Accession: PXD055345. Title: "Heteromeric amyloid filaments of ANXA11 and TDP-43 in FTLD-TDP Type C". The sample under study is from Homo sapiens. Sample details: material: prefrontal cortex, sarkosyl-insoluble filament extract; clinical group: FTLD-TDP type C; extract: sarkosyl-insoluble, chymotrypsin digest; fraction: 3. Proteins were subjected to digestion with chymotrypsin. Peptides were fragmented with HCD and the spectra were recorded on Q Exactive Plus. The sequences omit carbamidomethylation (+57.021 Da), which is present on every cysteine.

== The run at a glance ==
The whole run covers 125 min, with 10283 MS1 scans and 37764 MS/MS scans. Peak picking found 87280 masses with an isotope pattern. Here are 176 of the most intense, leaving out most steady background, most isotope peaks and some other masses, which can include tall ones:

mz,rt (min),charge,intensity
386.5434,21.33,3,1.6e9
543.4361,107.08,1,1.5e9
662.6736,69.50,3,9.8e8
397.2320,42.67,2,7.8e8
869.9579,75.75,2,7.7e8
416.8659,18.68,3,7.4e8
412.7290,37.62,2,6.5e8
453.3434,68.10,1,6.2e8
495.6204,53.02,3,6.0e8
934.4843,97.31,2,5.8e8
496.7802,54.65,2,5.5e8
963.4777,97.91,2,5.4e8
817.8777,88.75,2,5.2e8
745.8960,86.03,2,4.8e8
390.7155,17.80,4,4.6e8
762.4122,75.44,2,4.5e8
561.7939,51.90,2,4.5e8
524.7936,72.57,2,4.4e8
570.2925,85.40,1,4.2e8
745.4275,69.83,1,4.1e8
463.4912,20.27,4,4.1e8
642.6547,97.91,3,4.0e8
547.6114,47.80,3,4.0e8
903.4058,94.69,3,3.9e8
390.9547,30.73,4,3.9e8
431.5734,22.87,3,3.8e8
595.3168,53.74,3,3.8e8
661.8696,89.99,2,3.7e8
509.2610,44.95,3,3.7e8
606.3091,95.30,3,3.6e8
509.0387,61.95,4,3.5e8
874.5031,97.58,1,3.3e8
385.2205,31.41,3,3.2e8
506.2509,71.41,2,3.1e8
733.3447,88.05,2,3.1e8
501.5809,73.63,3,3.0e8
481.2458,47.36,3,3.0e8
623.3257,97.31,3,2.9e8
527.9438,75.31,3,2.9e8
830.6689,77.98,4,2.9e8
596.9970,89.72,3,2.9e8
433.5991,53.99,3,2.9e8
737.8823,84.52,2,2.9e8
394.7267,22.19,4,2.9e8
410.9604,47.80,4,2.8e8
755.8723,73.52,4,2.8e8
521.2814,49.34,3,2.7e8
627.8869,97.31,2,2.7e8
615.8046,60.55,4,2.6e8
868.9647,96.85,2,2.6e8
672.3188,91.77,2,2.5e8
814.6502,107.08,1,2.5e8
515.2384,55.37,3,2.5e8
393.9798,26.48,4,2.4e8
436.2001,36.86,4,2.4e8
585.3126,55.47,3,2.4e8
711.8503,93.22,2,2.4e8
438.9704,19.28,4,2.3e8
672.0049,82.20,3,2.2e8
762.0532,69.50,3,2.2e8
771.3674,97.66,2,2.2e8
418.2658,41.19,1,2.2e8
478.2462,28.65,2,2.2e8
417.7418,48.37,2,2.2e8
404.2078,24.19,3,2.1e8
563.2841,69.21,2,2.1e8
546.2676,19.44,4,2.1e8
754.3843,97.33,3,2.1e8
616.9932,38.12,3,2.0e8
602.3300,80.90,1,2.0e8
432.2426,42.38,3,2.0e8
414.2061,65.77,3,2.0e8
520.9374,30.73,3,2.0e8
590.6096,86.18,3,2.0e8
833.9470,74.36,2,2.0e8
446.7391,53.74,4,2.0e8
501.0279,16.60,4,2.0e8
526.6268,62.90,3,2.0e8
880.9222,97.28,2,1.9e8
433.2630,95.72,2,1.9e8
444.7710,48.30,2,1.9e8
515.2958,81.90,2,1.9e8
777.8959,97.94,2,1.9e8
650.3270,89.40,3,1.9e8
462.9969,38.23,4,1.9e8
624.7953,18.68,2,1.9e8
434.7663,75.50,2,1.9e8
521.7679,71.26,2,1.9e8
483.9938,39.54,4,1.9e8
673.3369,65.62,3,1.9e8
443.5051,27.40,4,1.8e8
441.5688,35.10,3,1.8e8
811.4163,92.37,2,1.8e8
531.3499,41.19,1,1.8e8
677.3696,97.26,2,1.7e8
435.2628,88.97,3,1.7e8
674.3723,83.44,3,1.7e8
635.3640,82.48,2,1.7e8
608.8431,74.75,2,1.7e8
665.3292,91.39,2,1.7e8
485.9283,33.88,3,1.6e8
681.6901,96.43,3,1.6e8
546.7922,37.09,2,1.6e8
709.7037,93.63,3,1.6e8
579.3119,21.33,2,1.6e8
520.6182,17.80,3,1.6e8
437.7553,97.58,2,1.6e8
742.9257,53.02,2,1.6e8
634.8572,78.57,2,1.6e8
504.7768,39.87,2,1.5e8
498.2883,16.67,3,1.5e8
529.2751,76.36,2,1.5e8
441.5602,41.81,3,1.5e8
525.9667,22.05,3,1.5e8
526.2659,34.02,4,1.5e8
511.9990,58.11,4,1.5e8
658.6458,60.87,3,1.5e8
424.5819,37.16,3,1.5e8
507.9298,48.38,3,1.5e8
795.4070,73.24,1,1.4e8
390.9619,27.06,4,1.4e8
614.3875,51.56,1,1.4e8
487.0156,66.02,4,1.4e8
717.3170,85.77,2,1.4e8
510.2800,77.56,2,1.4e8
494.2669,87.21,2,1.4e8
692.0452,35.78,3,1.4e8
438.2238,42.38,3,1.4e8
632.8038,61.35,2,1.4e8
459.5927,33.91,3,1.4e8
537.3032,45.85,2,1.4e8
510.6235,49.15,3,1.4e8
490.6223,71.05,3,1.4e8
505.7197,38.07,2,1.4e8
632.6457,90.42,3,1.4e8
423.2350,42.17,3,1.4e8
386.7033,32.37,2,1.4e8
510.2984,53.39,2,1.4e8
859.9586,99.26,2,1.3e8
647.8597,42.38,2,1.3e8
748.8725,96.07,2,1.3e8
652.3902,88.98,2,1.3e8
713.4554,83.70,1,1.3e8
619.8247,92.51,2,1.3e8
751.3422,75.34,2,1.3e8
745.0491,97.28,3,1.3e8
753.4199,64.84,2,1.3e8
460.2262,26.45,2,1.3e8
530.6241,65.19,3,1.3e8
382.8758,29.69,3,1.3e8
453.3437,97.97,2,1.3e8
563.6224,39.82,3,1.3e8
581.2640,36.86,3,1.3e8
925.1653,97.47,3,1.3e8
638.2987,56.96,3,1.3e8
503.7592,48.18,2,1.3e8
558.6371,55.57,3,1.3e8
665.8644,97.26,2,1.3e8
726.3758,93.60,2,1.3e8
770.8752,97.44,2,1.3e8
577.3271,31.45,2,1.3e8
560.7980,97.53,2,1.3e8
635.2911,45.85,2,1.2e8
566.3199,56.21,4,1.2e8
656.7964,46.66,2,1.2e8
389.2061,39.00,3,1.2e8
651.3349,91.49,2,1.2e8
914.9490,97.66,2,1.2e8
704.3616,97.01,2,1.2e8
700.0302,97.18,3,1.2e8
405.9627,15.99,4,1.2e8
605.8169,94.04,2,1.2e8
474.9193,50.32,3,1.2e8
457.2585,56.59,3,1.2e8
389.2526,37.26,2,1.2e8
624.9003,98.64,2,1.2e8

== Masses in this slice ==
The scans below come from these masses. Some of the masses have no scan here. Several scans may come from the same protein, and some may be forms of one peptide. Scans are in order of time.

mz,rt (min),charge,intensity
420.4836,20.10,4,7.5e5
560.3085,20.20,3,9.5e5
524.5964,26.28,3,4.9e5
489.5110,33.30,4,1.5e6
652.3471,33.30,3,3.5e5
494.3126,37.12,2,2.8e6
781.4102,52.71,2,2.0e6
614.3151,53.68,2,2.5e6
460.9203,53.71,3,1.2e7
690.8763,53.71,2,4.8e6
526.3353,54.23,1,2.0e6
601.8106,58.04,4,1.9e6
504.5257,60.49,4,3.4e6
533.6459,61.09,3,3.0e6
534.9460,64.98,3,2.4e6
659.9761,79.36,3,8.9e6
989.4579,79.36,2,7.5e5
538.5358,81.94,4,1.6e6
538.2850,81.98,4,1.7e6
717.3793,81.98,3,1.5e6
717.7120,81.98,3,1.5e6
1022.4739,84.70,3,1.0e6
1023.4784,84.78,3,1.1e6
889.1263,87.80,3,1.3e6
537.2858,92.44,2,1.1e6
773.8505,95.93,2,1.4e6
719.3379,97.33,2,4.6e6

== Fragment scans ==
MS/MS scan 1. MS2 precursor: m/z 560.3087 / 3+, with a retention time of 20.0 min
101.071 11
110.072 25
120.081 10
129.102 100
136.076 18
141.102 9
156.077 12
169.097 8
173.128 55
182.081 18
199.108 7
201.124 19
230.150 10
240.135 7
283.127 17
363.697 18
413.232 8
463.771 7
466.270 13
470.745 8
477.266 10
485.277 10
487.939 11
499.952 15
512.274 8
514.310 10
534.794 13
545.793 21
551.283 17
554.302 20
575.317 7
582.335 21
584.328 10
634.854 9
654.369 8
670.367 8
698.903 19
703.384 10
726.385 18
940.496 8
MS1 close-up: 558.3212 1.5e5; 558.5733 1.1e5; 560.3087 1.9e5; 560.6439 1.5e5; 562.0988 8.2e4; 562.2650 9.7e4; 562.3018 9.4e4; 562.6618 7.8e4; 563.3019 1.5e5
Peak labels:
101.07 imm Q
136.08 imm Y
182.08 y1+
283.13 y2+
363.70 b6++
413.23 b7++
470.75 b8++
477.27 y8++
512.27 y4+
514.31 b4+
534.79 b9++
554.30 parent-H2O+++
575.32 b10-H2O++
584.33 b10++
634.85 b11++
698.90 b12++
726.39 b6+
940.50 b8+
Assignment: TRKQPDVDKVTKTY
Posterior probability: 99%
Other candidates: none in contention
From: Dystonin (DST, Q03001)

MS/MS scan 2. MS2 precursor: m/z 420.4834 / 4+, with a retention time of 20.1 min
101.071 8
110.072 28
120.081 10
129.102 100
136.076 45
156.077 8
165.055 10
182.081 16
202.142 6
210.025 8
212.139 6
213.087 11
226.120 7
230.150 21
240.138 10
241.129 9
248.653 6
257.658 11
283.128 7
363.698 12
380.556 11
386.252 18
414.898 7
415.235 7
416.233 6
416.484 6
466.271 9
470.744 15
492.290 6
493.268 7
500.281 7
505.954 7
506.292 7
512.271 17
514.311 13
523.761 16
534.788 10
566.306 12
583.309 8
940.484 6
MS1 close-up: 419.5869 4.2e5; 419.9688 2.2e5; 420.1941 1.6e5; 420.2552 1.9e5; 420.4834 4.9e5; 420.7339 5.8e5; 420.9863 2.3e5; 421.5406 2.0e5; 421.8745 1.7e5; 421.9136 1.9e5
The same neutral mass as scan 1, in a different charge state and at about the same time. Shared peaks include that scan's b4+, b6++, b8+, b8++, b9++, y1+, y2+ and y4+.
Peak labels:
101.07 imm Q
136.08 imm Y
182.08 y1+
241.13 b2-NH3+
248.65 b4-H2O++
257.66 b4++
283.13 y2+
363.70 b6++
386.25 b3+
466.27 b12+++
470.74 b8++
512.27 y4+
514.31 b4+
534.79 b9++
583.31 y10++
940.48 b8+
Assignment: TRKQPDVDKVTKTY
Posterior probability: 99%
Other candidates: none in contention
From: Dystonin (DST, Q03001)

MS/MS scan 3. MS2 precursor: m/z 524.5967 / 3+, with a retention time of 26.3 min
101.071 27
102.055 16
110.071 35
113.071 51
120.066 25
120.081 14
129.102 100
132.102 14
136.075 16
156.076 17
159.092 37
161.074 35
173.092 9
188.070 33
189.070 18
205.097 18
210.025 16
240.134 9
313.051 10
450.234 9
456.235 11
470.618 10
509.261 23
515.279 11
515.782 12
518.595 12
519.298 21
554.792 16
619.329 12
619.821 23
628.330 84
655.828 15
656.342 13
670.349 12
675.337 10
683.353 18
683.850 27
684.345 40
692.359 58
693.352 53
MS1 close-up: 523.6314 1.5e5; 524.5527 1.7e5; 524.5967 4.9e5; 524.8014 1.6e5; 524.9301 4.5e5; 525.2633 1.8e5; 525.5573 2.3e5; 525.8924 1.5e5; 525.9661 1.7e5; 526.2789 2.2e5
Peak labels:
101.07 imm Q
102.06 imm E
159.09 imm W
161.07 a2+
189.07 b2+
205.10 y1+
515.28 y8++
515.78 y8++ 13C
518.60 parent-H2O+++
619.33 y10-H2O++
619.82 y10-NH3++
628.33 y10++
655.83 b11++
675.34 b12-H2O++
683.35 y11-H2O++
683.85 y11-NH3++
684.35 b12++
692.36 y11++
Assignment: GMQPERTRPKEGW
Posterior probability: 90%
Other candidates: none in contention
From: DAZ-associated protein 1 (DAZAP1, Q96EP5)

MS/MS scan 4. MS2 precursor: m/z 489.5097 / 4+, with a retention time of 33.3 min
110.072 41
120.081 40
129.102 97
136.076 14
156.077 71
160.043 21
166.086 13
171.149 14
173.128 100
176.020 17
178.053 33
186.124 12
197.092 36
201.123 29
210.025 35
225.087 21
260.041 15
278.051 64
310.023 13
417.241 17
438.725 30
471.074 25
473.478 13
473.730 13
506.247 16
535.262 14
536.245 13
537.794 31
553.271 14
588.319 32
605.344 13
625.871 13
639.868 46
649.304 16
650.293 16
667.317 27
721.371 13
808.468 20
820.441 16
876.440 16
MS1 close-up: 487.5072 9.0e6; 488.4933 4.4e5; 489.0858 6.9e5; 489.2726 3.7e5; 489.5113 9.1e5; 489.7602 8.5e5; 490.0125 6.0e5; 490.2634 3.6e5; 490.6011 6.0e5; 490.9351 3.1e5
Peak labels:
110.07 imm H
156.08 y1+
438.73 y8++
506.25 y4+
535.26 b5-H2O+
536.25 b5-NH3+
537.79 y10++
553.27 b5+
588.32 y11++
649.30 b6-H2O+
650.29 b6-NH3+
667.32 b6+
876.44 y8+
Assignment: QPVNNNLTVVGNAKHNVH
Posterior probability: 90%
Other candidates: none in contention
From: WD repeat-containing protein 13 (WDR13, Q9H1Z4)

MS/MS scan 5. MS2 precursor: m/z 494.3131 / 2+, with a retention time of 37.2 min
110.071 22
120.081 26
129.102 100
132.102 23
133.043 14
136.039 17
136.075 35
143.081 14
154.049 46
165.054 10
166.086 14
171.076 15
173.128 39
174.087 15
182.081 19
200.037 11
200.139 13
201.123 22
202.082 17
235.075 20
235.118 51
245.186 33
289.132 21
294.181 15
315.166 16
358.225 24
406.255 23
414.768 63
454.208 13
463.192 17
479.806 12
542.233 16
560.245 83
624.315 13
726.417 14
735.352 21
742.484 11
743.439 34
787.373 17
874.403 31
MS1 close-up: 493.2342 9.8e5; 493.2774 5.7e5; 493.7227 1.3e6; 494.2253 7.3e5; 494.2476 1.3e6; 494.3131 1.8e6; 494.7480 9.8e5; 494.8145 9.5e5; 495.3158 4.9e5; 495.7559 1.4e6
Peak labels:
132.10 y1+
174.09 a2+
202.08 b2+
245.19 y2+
726.42 b7-NH3+
743.44 b7+
Assignment: NSKTKAIIL
Posterior probability: 85%
Other candidates: SNKVSVKLL, 5%
The evidence is split between these peptides.
From: Kynurenine--oxoglutarate transaminase 3 (KYAT3, Q6YP21)

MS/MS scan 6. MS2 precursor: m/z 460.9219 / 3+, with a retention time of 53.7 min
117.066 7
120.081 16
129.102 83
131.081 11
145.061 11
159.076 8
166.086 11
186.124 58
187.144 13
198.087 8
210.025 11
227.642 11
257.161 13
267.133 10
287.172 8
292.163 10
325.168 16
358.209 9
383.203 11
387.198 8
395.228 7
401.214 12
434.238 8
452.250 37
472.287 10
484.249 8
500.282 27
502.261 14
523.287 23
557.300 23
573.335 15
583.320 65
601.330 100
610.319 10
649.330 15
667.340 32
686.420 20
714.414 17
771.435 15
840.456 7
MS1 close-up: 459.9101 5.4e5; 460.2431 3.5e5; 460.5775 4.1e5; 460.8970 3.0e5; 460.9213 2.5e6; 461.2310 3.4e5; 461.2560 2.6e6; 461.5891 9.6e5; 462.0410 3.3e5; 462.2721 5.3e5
Peak labels:
117.07 internal GS-CO
120.08 imm F
131.08 internal SA-CO
145.06 internal GS
159.08 internal SA
166.09 y1+
186.12 internal GK
257.16 internal AGK
267.13 y2+
287.17 internal GKT
292.16 b5-H2O++
325.17 y7-H2O++
358.21 internal AGKT
387.20 b3+
395.23 y3+
434.24 y4-H2O+
452.25 y4+
472.29 a4+
500.28 b4+
523.29 y5+
573.34 a5+
583.32 b5-H2O+
601.33 b5+
610.32 y6+
649.33 y7-H2O+
667.34 y7+
686.42 a6+
714.41 b6+
771.44 b7+
840.46 b8-H2O+
Assignment: ERTITIGSAGKTF
Posterior probability: 85%
Other candidates: ERTLTIGSAGKTF, 15%
The I/L forms fit the peaks equally well.
From: Kynurenine--oxoglutarate transaminase 3 (KYAT3, Q6YP21) (or a close relative)

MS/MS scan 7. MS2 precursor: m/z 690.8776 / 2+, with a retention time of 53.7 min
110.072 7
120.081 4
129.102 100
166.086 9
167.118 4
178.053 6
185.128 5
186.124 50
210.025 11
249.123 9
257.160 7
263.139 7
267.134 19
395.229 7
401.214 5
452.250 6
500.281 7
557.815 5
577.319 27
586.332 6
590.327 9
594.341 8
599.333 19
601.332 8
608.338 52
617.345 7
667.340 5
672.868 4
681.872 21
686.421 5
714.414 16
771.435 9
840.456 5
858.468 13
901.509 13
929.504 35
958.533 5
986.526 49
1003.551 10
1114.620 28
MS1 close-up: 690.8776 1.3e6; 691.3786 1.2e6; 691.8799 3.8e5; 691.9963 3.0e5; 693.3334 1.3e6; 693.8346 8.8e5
The same neutral mass as scan 6, at another charge and at about the same time. The peaks in common include that scan's b5+, b6+, b7+, y1+, y2+, y3+, y4+ and y7+.
Peak labels:
120.08 imm F
166.09 y1+
186.12 internal GK
249.12 y2-H2O+
257.16 internal AGK
267.13 y2+
395.23 y3+
452.25 y4+
500.28 b4+
557.82 b11++
599.33 b12-H2O++
601.33 b5+
608.34 b12++
617.35 y12-H2O++
667.34 y7+
681.87 parent-H2O++
686.42 a6+
714.41 b6+
771.44 b7+
840.46 b8-H2O+
858.47 b8+
901.51 a9+
929.50 b9+
958.53 a10+
986.53 b10+
1114.62 b11+
Assignment: ERTITIGSAGKTF
Posterior probability: 85%
Other candidates: ERTLTIGSAGKTF, 15%
The I/L forms fit the peaks equally well.
From: Kynurenine--oxoglutarate transaminase 3 (KYAT3, Q6YP21) (or a close relative)

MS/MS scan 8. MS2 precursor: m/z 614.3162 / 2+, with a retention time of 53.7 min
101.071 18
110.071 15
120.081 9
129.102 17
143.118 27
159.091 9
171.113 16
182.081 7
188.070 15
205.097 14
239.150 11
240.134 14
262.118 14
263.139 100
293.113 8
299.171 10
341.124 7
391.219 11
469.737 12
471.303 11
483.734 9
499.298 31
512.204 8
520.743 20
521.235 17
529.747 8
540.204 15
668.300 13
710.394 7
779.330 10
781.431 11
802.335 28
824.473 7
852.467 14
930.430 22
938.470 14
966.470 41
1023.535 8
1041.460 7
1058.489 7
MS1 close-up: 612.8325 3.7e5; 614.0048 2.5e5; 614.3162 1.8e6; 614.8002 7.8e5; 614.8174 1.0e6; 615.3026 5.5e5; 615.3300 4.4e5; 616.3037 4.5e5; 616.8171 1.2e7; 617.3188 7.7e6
Peak labels:
159.09 imm W
205.10 y1+
262.12 y2+
391.22 b8++
471.30 a5+
499.30 b5+
710.39 b7+
781.43 b8+
824.47 a9+
852.47 b9+
1023.54 b11+
Assignment: GSRVVPNAANGW
Posterior probability: 99%
Other candidates: none in contention
From: DAZ-associated protein 1 (DAZAP1, Q96EP5)

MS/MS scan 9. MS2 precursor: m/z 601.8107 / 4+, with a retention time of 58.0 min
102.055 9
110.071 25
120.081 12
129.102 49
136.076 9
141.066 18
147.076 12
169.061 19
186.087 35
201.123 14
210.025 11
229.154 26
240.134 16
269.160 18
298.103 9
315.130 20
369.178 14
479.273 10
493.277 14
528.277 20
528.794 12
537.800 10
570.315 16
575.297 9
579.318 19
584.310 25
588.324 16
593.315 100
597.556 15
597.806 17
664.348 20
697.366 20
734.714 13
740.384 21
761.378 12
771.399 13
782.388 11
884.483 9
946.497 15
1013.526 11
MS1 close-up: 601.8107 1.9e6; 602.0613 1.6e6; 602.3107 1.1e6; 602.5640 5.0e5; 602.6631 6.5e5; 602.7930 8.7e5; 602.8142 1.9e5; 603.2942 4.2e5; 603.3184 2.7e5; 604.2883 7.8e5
Peak labels:
102.06 imm E
110.07 imm H
169.06 b2-NH3+
186.09 b2+
269.16 y2+
298.10 b3-NH3+
315.13 b3+
528.28 y5+
597.56 parent-NH3++++
597.81 parent-NH3++++ 13C
664.35 y17+++
697.37 y18+++
740.38 y19+++
771.40 y7+
884.48 y8+
1013.53 y9+
Assignment: ANEVNSHREQIIELDKTGTHL
Posterior probability: 90%
Other candidates: none in contention
From: Dystonin (DST, Q03001)

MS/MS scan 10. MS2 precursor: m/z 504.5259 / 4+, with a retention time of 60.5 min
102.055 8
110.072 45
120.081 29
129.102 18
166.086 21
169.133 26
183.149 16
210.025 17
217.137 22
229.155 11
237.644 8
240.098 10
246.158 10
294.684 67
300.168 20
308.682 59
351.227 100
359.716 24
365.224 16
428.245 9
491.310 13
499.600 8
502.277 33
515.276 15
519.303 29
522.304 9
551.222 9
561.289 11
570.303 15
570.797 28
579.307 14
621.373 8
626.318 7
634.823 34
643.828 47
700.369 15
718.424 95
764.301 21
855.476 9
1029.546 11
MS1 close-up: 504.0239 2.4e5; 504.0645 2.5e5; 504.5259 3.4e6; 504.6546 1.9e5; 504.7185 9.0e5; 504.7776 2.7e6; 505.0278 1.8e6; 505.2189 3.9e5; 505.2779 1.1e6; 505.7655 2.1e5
Peak labels:
102.06 imm E
110.07 imm H
120.08 imm F
166.09 y1+
300.17 b5-NH3++
308.68 b5++
359.72 y6++
365.22 b6++
428.25 y7++
491.31 a4+
499.60 y13+++
502.28 b4-NH3+
515.28 y9++
519.30 b4+
522.30 y4+
570.30 y10-H2O++
570.80 y10-NH3++
579.31 y10++
621.37 y5+
634.82 y11-H2O++
643.83 y11++
700.37 y12++
718.42 y6+
855.48 y7+
1029.55 y9+
Assignment: KRSFPIEQSSHPVRSIF
Posterior probability: 99%
Other candidates: none in contention
From: WD repeat-containing protein 13 (WDR13, Q9H1Z4)

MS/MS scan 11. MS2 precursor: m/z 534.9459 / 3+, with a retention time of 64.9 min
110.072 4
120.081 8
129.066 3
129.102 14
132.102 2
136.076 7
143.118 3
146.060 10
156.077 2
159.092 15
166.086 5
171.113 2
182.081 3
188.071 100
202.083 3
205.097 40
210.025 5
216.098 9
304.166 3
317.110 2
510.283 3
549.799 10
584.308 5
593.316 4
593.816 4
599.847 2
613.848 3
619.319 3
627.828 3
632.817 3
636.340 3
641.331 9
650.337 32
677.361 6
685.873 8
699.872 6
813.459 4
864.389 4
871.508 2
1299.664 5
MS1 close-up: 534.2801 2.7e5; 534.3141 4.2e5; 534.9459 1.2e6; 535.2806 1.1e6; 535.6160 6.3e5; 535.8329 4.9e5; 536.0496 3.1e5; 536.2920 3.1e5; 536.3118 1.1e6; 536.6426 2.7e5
Peak labels:
159.09 imm W
205.10 y1+
216.10 b2+
304.17 y2+
317.11 internal DSN
549.80 b10++
584.31 b11-H2O++
593.32 b11++
593.82 b11++ 13C
641.33 b12-H2O++
650.34 b12++
699.87 b13++
813.46 b7+
1299.66 b12+
Assignment: TNAKRIEGLDSNVW
Posterior probability: 90%
Other candidates: none in contention
From: Kynurenine--oxoglutarate transaminase 3 (KYAT3, Q6YP21)

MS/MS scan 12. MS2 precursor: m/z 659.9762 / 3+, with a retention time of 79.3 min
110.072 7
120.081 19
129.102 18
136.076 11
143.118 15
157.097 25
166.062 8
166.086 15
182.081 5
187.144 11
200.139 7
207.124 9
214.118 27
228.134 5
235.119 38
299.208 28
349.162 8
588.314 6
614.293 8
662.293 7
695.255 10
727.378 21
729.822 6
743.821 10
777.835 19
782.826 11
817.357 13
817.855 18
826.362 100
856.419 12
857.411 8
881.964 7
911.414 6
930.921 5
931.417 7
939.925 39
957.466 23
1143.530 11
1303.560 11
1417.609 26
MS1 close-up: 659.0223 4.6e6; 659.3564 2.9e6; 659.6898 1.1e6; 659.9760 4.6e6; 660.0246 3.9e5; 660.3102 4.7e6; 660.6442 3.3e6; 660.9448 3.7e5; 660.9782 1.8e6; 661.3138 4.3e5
Peak labels:
110.07 imm H
120.08 imm F
129.10 a2+
136.08 imm Y
157.10 b2+
166.09 y1+
207.12 internal PH-CO
214.12 b3+
228.13 internal GGI
235.12 internal PH
349.16 internal PHN
614.29 y4+
695.26 internal PHNCGE
727.38 y5+
777.84 y12++
817.36 y13-H2O++
817.86 y13-NH3++
826.36 y13++
856.42 y6+
911.41 y15++
930.92 y16-H2O++
931.42 y16-NH3++
939.93 y16++
957.47 y7+
1143.53 y9+
1303.56 y10+
1417.61 y11+
Assignment: VGGIPHNCGETELREYF
Posterior probability: 99%
Other candidates: none in contention
From: DAZ-associated protein 1 (DAZAP1, Q96EP5)

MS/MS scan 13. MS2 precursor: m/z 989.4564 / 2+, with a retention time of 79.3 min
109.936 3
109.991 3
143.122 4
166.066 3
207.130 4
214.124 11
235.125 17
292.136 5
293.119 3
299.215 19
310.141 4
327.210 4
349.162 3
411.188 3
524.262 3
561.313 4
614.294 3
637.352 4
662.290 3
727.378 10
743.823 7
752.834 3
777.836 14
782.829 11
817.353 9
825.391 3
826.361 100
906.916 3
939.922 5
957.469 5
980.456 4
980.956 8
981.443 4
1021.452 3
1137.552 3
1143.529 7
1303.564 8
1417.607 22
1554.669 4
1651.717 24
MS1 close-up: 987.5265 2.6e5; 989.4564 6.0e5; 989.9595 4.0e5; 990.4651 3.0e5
The same neutral mass as scan 12, in a different charge state and at about the same time. Recurring here: that scan's y5+, y7+, y9+, y10+, y11+, y12++, y13++ and y16++.
Peak labels:
349.16 internal PHN
561.31 b6+
614.29 y4+
727.38 y5+
777.84 y12++
817.35 y13-H2O++
825.39 b15++
826.36 y13++
906.92 b16++
939.92 y16++
957.47 y7+
980.46 parent-H2O++
980.96 parent-NH3++
1021.45 b10+
1143.53 y9+
1303.56 y10+
1417.61 y11+
1554.67 y12+
1651.72 y13+
Assignment: VGGIPHNCGETELREYF
Posterior probability: 99%
Other candidates: none in contention
From: DAZ-associated protein 1 (DAZAP1, Q96EP5)

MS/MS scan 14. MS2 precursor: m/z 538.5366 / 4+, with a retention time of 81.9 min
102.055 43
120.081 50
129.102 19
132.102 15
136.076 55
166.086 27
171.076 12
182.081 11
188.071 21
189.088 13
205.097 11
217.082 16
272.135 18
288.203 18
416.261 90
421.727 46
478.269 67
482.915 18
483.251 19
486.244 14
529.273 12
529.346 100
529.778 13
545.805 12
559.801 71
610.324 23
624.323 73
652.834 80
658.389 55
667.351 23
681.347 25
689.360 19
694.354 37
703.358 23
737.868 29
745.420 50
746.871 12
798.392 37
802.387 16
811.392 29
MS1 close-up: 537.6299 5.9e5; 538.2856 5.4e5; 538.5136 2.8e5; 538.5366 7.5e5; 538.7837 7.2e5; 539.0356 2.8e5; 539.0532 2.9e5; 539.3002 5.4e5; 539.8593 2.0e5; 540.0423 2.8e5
Peak labels:
102.06 imm E
132.10 y1+
136.08 imm Y
171.08 internal TS-H2O
189.09 internal TS
217.08 internal SE
272.14 b2+
288.20 y2+
416.26 y3+
421.73 b7++
478.27 b8++
529.35 y4+
559.80 b9++
624.32 b10++
652.83 b11++
658.39 y5+
694.35 b12-H2O++
703.36 b12++
737.87 b13-H2O++
745.42 y6+
746.87 b13++
802.39 b14-H2O++
811.39 b14++
Assignment: RDARITEIYEGTSEIQRL selected as M+1
Posterior probability: 99%
Other candidates: none in contention
From: Short-chain specific acyl-CoA dehydrogenase, mitochondrial (ACADS, P16219)

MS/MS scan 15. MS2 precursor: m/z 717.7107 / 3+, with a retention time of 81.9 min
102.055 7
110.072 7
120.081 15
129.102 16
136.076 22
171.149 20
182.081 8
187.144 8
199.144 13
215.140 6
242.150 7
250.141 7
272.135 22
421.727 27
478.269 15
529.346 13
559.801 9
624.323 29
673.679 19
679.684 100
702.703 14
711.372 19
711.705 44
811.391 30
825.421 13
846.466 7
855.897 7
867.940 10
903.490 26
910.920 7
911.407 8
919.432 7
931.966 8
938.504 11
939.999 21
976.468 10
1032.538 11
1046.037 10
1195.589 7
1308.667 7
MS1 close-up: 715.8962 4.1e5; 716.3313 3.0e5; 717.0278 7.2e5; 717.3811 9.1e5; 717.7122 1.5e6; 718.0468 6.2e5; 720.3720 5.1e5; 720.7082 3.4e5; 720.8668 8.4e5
Peak labels:
102.06 imm E
136.08 imm Y
187.14 internal IT-CO
215.14 internal IT
242.15 internal IQ
250.14 b4++
272.14 b2+
421.73 b7++
478.27 b8++
529.35 y4+
559.80 b9++
624.32 b10++
711.37 parent-H2O+++
711.71 parent-NH3+++
811.39 b14++
825.42 b7-NH3+
846.47 y7+
867.94 b15++
903.49 y8+
931.97 b16++
938.50 b8-NH3+
940.00 y16++
1032.54 y9+
1195.59 y10+
Assignment: RDARITEIYEGTSEIQRL selected as M+1
Posterior probability: 99%
Other candidates: none in contention
From: Short-chain specific acyl-CoA dehydrogenase, mitochondrial (ACADS, P16219)

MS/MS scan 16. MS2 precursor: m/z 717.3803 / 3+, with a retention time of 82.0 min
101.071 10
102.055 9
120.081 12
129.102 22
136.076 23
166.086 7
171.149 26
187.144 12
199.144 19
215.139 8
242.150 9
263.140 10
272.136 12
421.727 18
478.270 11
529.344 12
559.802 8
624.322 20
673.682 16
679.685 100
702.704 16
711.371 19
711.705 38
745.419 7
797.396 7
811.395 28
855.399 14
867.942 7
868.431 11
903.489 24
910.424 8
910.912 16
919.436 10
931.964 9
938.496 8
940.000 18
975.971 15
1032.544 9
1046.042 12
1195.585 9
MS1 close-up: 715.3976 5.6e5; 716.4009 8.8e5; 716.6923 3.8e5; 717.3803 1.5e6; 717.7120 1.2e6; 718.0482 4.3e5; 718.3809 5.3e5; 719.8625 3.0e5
Peak labels:
101.07 imm Q
102.06 imm E
136.08 imm Y
187.14 internal IT-CO
215.14 internal IT
242.15 internal IQ
272.14 b2+
421.73 b7++
478.27 b8++
529.34 y4+
559.80 b9++
624.32 b10++
711.37 parent-H2O+++
711.71 parent-NH3+++
745.42 y6+
811.40 b14++
867.94 b15++
903.49 y8+
931.96 b16++
940.00 y16++
1195.59 y10+
Assignment: RDARITEIYEGTSEIQRL
Posterior probability: 99%
Other candidates: none in contention
From: Short-chain specific acyl-CoA dehydrogenase, mitochondrial (ACADS, P16219)

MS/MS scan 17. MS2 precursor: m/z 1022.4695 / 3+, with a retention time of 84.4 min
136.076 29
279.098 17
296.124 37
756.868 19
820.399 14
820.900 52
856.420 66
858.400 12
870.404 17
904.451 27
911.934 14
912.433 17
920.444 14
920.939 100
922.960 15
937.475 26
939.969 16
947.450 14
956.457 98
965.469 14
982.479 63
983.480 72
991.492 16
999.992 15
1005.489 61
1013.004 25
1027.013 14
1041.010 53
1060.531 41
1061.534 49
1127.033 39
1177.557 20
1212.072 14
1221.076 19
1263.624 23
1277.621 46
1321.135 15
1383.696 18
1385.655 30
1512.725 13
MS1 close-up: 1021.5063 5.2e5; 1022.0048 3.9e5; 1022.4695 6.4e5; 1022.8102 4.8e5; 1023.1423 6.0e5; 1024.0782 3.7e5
Peak labels:
136.08 imm Y
279.10 y2-NH3+
296.12 y2+
820.40 b8-H2O+
904.45 b18++
920.44 b9-NH3+
937.48 b9+
939.97 b19++
1005.49 b20++
1041.01 b21++
1127.03 b23++
1177.56 b24++
1212.07 b25-H2O++
1221.08 b25++
1277.62 b26++
1321.14 b27++
1385.66 b28++
Assignment: EDRPPGSVVPTSAAEASRAMAGDTSLSENY
Posterior probability: 90%
Other candidates: none in contention
From: WD repeat-containing protein 13 (WDR13, Q9H1Z4)

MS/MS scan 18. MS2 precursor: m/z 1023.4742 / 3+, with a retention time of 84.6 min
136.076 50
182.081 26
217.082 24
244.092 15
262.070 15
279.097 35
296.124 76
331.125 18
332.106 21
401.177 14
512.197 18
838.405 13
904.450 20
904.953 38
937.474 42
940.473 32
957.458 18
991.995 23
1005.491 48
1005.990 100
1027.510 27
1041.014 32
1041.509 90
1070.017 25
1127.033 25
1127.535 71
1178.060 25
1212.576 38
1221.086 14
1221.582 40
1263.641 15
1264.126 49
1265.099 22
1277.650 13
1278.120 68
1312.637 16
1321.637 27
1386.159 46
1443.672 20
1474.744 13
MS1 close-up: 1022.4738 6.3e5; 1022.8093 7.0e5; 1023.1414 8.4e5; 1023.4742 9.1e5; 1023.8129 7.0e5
Peak labels:
136.08 imm Y
182.08 y1+
217.08 a2+
244.09 internal AGD
279.10 y2-NH3+
296.12 y2+
331.13 internal SEN
401.18 b3+
512.20 y4+
838.41 b8+
904.45 b18++
904.95 b18++ 13C
937.47 b9+
1005.49 b20++
1005.99 b20++ 13C
1041.01 b21++
1041.51 b21++ 13C
1127.03 b23++
1127.54 b23++ 13C
Assignment: EDRPPGSVVPTSAAEASRAMAGDTSLSENY selected as M+3
Posterior probability: 90%
Other candidates: none in contention
From: WD repeat-containing protein 13 (WDR13, Q9H1Z4)

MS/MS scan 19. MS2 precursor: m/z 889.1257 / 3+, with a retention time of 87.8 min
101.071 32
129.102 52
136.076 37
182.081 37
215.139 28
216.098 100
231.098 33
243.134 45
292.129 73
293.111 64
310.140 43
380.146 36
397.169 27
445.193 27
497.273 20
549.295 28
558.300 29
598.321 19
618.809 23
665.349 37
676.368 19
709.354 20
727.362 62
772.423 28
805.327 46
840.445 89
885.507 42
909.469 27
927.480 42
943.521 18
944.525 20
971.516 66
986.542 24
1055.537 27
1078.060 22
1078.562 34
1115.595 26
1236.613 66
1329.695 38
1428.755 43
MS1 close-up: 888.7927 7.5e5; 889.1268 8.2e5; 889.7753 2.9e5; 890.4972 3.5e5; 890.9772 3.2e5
Peak labels:
101.07 imm Q
136.08 imm Y
182.08 y1+
215.14 a2+
216.10 internal SQ
231.10 internal ET
243.13 b2+
292.13 y2-H2O+
293.11 y2-NH3+
310.14 y2+
380.15 y3-NH3+
397.17 y3+
445.19 internal TEVD
497.27 internal PGKDV
549.30 b10-H2O++
558.30 b10++
598.32 internal PGKDVT
618.81 y11++
665.35 b12++
772.42 b7+
885.51 b8+
1078.06 b20++
1078.56 b20++ 13C
1115.60 b10+
1236.61 y11+
1329.70 b12+
1428.76 b13+
Assignment: LETKTQALTEVDVPGKDVTELSQY selected as M+1
Posterior probability: 90%
Other candidates: none in contention
From: Dystonin (DST, Q03001)

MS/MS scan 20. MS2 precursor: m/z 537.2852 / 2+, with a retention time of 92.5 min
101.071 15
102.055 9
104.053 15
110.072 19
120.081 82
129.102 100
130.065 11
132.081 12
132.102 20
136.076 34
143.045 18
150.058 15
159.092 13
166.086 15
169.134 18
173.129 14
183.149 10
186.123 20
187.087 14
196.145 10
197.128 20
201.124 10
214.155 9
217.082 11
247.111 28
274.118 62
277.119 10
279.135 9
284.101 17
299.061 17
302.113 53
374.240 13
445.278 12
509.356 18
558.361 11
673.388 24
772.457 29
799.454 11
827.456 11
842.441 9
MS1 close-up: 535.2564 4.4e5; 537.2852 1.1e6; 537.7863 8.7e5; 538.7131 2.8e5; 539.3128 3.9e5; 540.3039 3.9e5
Peak labels:
132.10 y1+
159.09 imm W
274.12 a2+
284.10 b2-H2O+
302.11 b2+
374.24 y4+
445.28 y5+
558.36 y6+
673.39 y7+
772.46 y8+
Assignment: DWVDIAGGKL
Posterior probability: 98%
Other candidates: none in contention
From: Dystonin (DST, Q03001)

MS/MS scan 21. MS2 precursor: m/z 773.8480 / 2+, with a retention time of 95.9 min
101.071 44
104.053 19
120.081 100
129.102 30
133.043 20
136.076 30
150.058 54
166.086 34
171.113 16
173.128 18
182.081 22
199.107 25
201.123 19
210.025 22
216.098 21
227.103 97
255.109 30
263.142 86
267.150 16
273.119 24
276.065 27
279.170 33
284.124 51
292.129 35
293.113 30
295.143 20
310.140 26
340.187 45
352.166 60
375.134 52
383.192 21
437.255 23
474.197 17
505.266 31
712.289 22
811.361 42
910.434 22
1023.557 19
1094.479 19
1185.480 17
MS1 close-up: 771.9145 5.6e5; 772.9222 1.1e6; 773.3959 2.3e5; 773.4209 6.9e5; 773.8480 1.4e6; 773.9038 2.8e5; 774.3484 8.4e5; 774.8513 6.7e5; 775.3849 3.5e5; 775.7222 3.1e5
Peak labels:
101.07 imm Q
104.05 imm M
120.08 imm F
133.04 imm C(cam)
136.08 imm Y
150.06 y1+
263.14 y2+
375.13 internal VDC
474.20 internal VVDC
712.29 b6+
811.36 b7+
910.43 b8+
1185.48 b10+
Assignment: FSQYGEVVDCVIM
Posterior probability: 99%
Other candidates: none in contention
From: DAZ-associated protein 1 (DAZAP1, Q96EP5)

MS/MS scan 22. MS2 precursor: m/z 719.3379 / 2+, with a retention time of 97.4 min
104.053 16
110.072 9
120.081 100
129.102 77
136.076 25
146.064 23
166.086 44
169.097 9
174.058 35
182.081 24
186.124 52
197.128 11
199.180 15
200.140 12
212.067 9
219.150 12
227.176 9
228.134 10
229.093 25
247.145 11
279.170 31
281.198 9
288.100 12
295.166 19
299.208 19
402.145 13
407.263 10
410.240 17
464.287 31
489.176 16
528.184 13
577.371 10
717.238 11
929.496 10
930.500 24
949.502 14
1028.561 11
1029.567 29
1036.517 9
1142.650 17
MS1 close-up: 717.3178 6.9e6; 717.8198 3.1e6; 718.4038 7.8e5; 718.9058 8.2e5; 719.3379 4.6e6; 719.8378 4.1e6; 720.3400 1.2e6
Peak labels:
104.05 imm M
120.08 imm F
146.06 a1+
166.09 y1+
174.06 b1+
186.12 internal GK
229.09 internal NN
279.17 y2+
288.10 b2+
299.21 internal IGK
402.15 b3+
407.26 y3+
464.29 y4+
489.18 b4+
528.18 b5-H2O+
577.37 y5+
949.50 y9+
Assignment: [Acetyl]-MNNSGADEIGKLF
Posterior probability: 99%
Other candidates: none in contention
From: DAZ-associated protein 1 (DAZAP1, Q96EP5)

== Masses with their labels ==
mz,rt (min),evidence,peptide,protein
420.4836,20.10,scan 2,TRKQPDVDKVTKTY,DST
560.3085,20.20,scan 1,TRKQPDVDKVTKTY,DST
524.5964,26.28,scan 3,GMQPERTRPKEGW,DAZAP1
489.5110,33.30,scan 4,QPVNNNLTVVGNAKHNVH,WDR13
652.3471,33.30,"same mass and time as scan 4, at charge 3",QPVNNNLTVVGNAKHNVH,WDR13
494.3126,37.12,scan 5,NSKTKAIIL,KYAT3
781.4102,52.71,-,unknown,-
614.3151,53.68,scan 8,GSRVVPNAANGW,DAZAP1
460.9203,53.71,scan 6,ERTITIGSAGKTF,KYAT3 (or a close relative)
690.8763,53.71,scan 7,ERTITIGSAGKTF,KYAT3 (or a close relative)
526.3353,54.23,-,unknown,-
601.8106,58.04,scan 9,ANEVNSHREQIIELDKTGTHL,DST
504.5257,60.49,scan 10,KRSFPIEQSSHPVRSIF,WDR13
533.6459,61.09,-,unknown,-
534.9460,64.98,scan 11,TNAKRIEGLDSNVW,KYAT3
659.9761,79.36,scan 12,VGGIPHNCGETELREYF,DAZAP1
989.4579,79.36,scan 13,VGGIPHNCGETELREYF,DAZAP1
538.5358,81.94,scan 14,RDARITEIYEGTSEIQRL selected as M+1,ACADS
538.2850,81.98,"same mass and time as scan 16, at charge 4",RDARITEIYEGTSEIQRL,ACADS
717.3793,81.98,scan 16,RDARITEIYEGTSEIQRL,ACADS
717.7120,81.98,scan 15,RDARITEIYEGTSEIQRL selected as M+1,ACADS
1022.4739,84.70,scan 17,EDRPPGSVVPTSAAEASRAMAGDTSLSENY,WDR13
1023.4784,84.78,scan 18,EDRPPGSVVPTSAAEASRAMAGDTSLSENY selected as M+3,WDR13
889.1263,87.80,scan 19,LETKTQALTEVDVPGKDVTELSQY selected as M+1,DST
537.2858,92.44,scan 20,DWVDIAGGKL,DST
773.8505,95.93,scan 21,FSQYGEVVDCVIM,DAZAP1
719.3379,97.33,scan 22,[Acetyl]-MNNSGADEIGKLF,DAZAP1

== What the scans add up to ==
- Scans 1, 2, 9, 19 and 20: 4 peptides of Dystonin (DST, Q03001). These scans cover residues 4282-4305, 6281-6290, 6642-6662 and 7084-7097 of its 7570 residues.
- Scans 3, 8, 12, 13, 21 and 22: 5 peptides of DAZ-associated protein 1 (DAZAP1, Q96EP5). These scans cover residues 1-13, 30-42, 89-101, 117-133 and 207-218 of its 407 residues.
- Scans 4, 10, 17 and 18: 3 peptides of WD repeat-containing protein 13 (WDR13, Q9H1Z4). These scans cover residues 129-158, 269-286 and 396-412 of its 485 residues.
- Scans 5, 6, 7 and 11: 3 peptides of Kynurenine--oxoglutarate transaminase 3 (KYAT3, Q6YP21). These scans cover residues 40-53, 205-213 and 270-282 of its 454 residues. 1 of the peptides could also come from a close relative.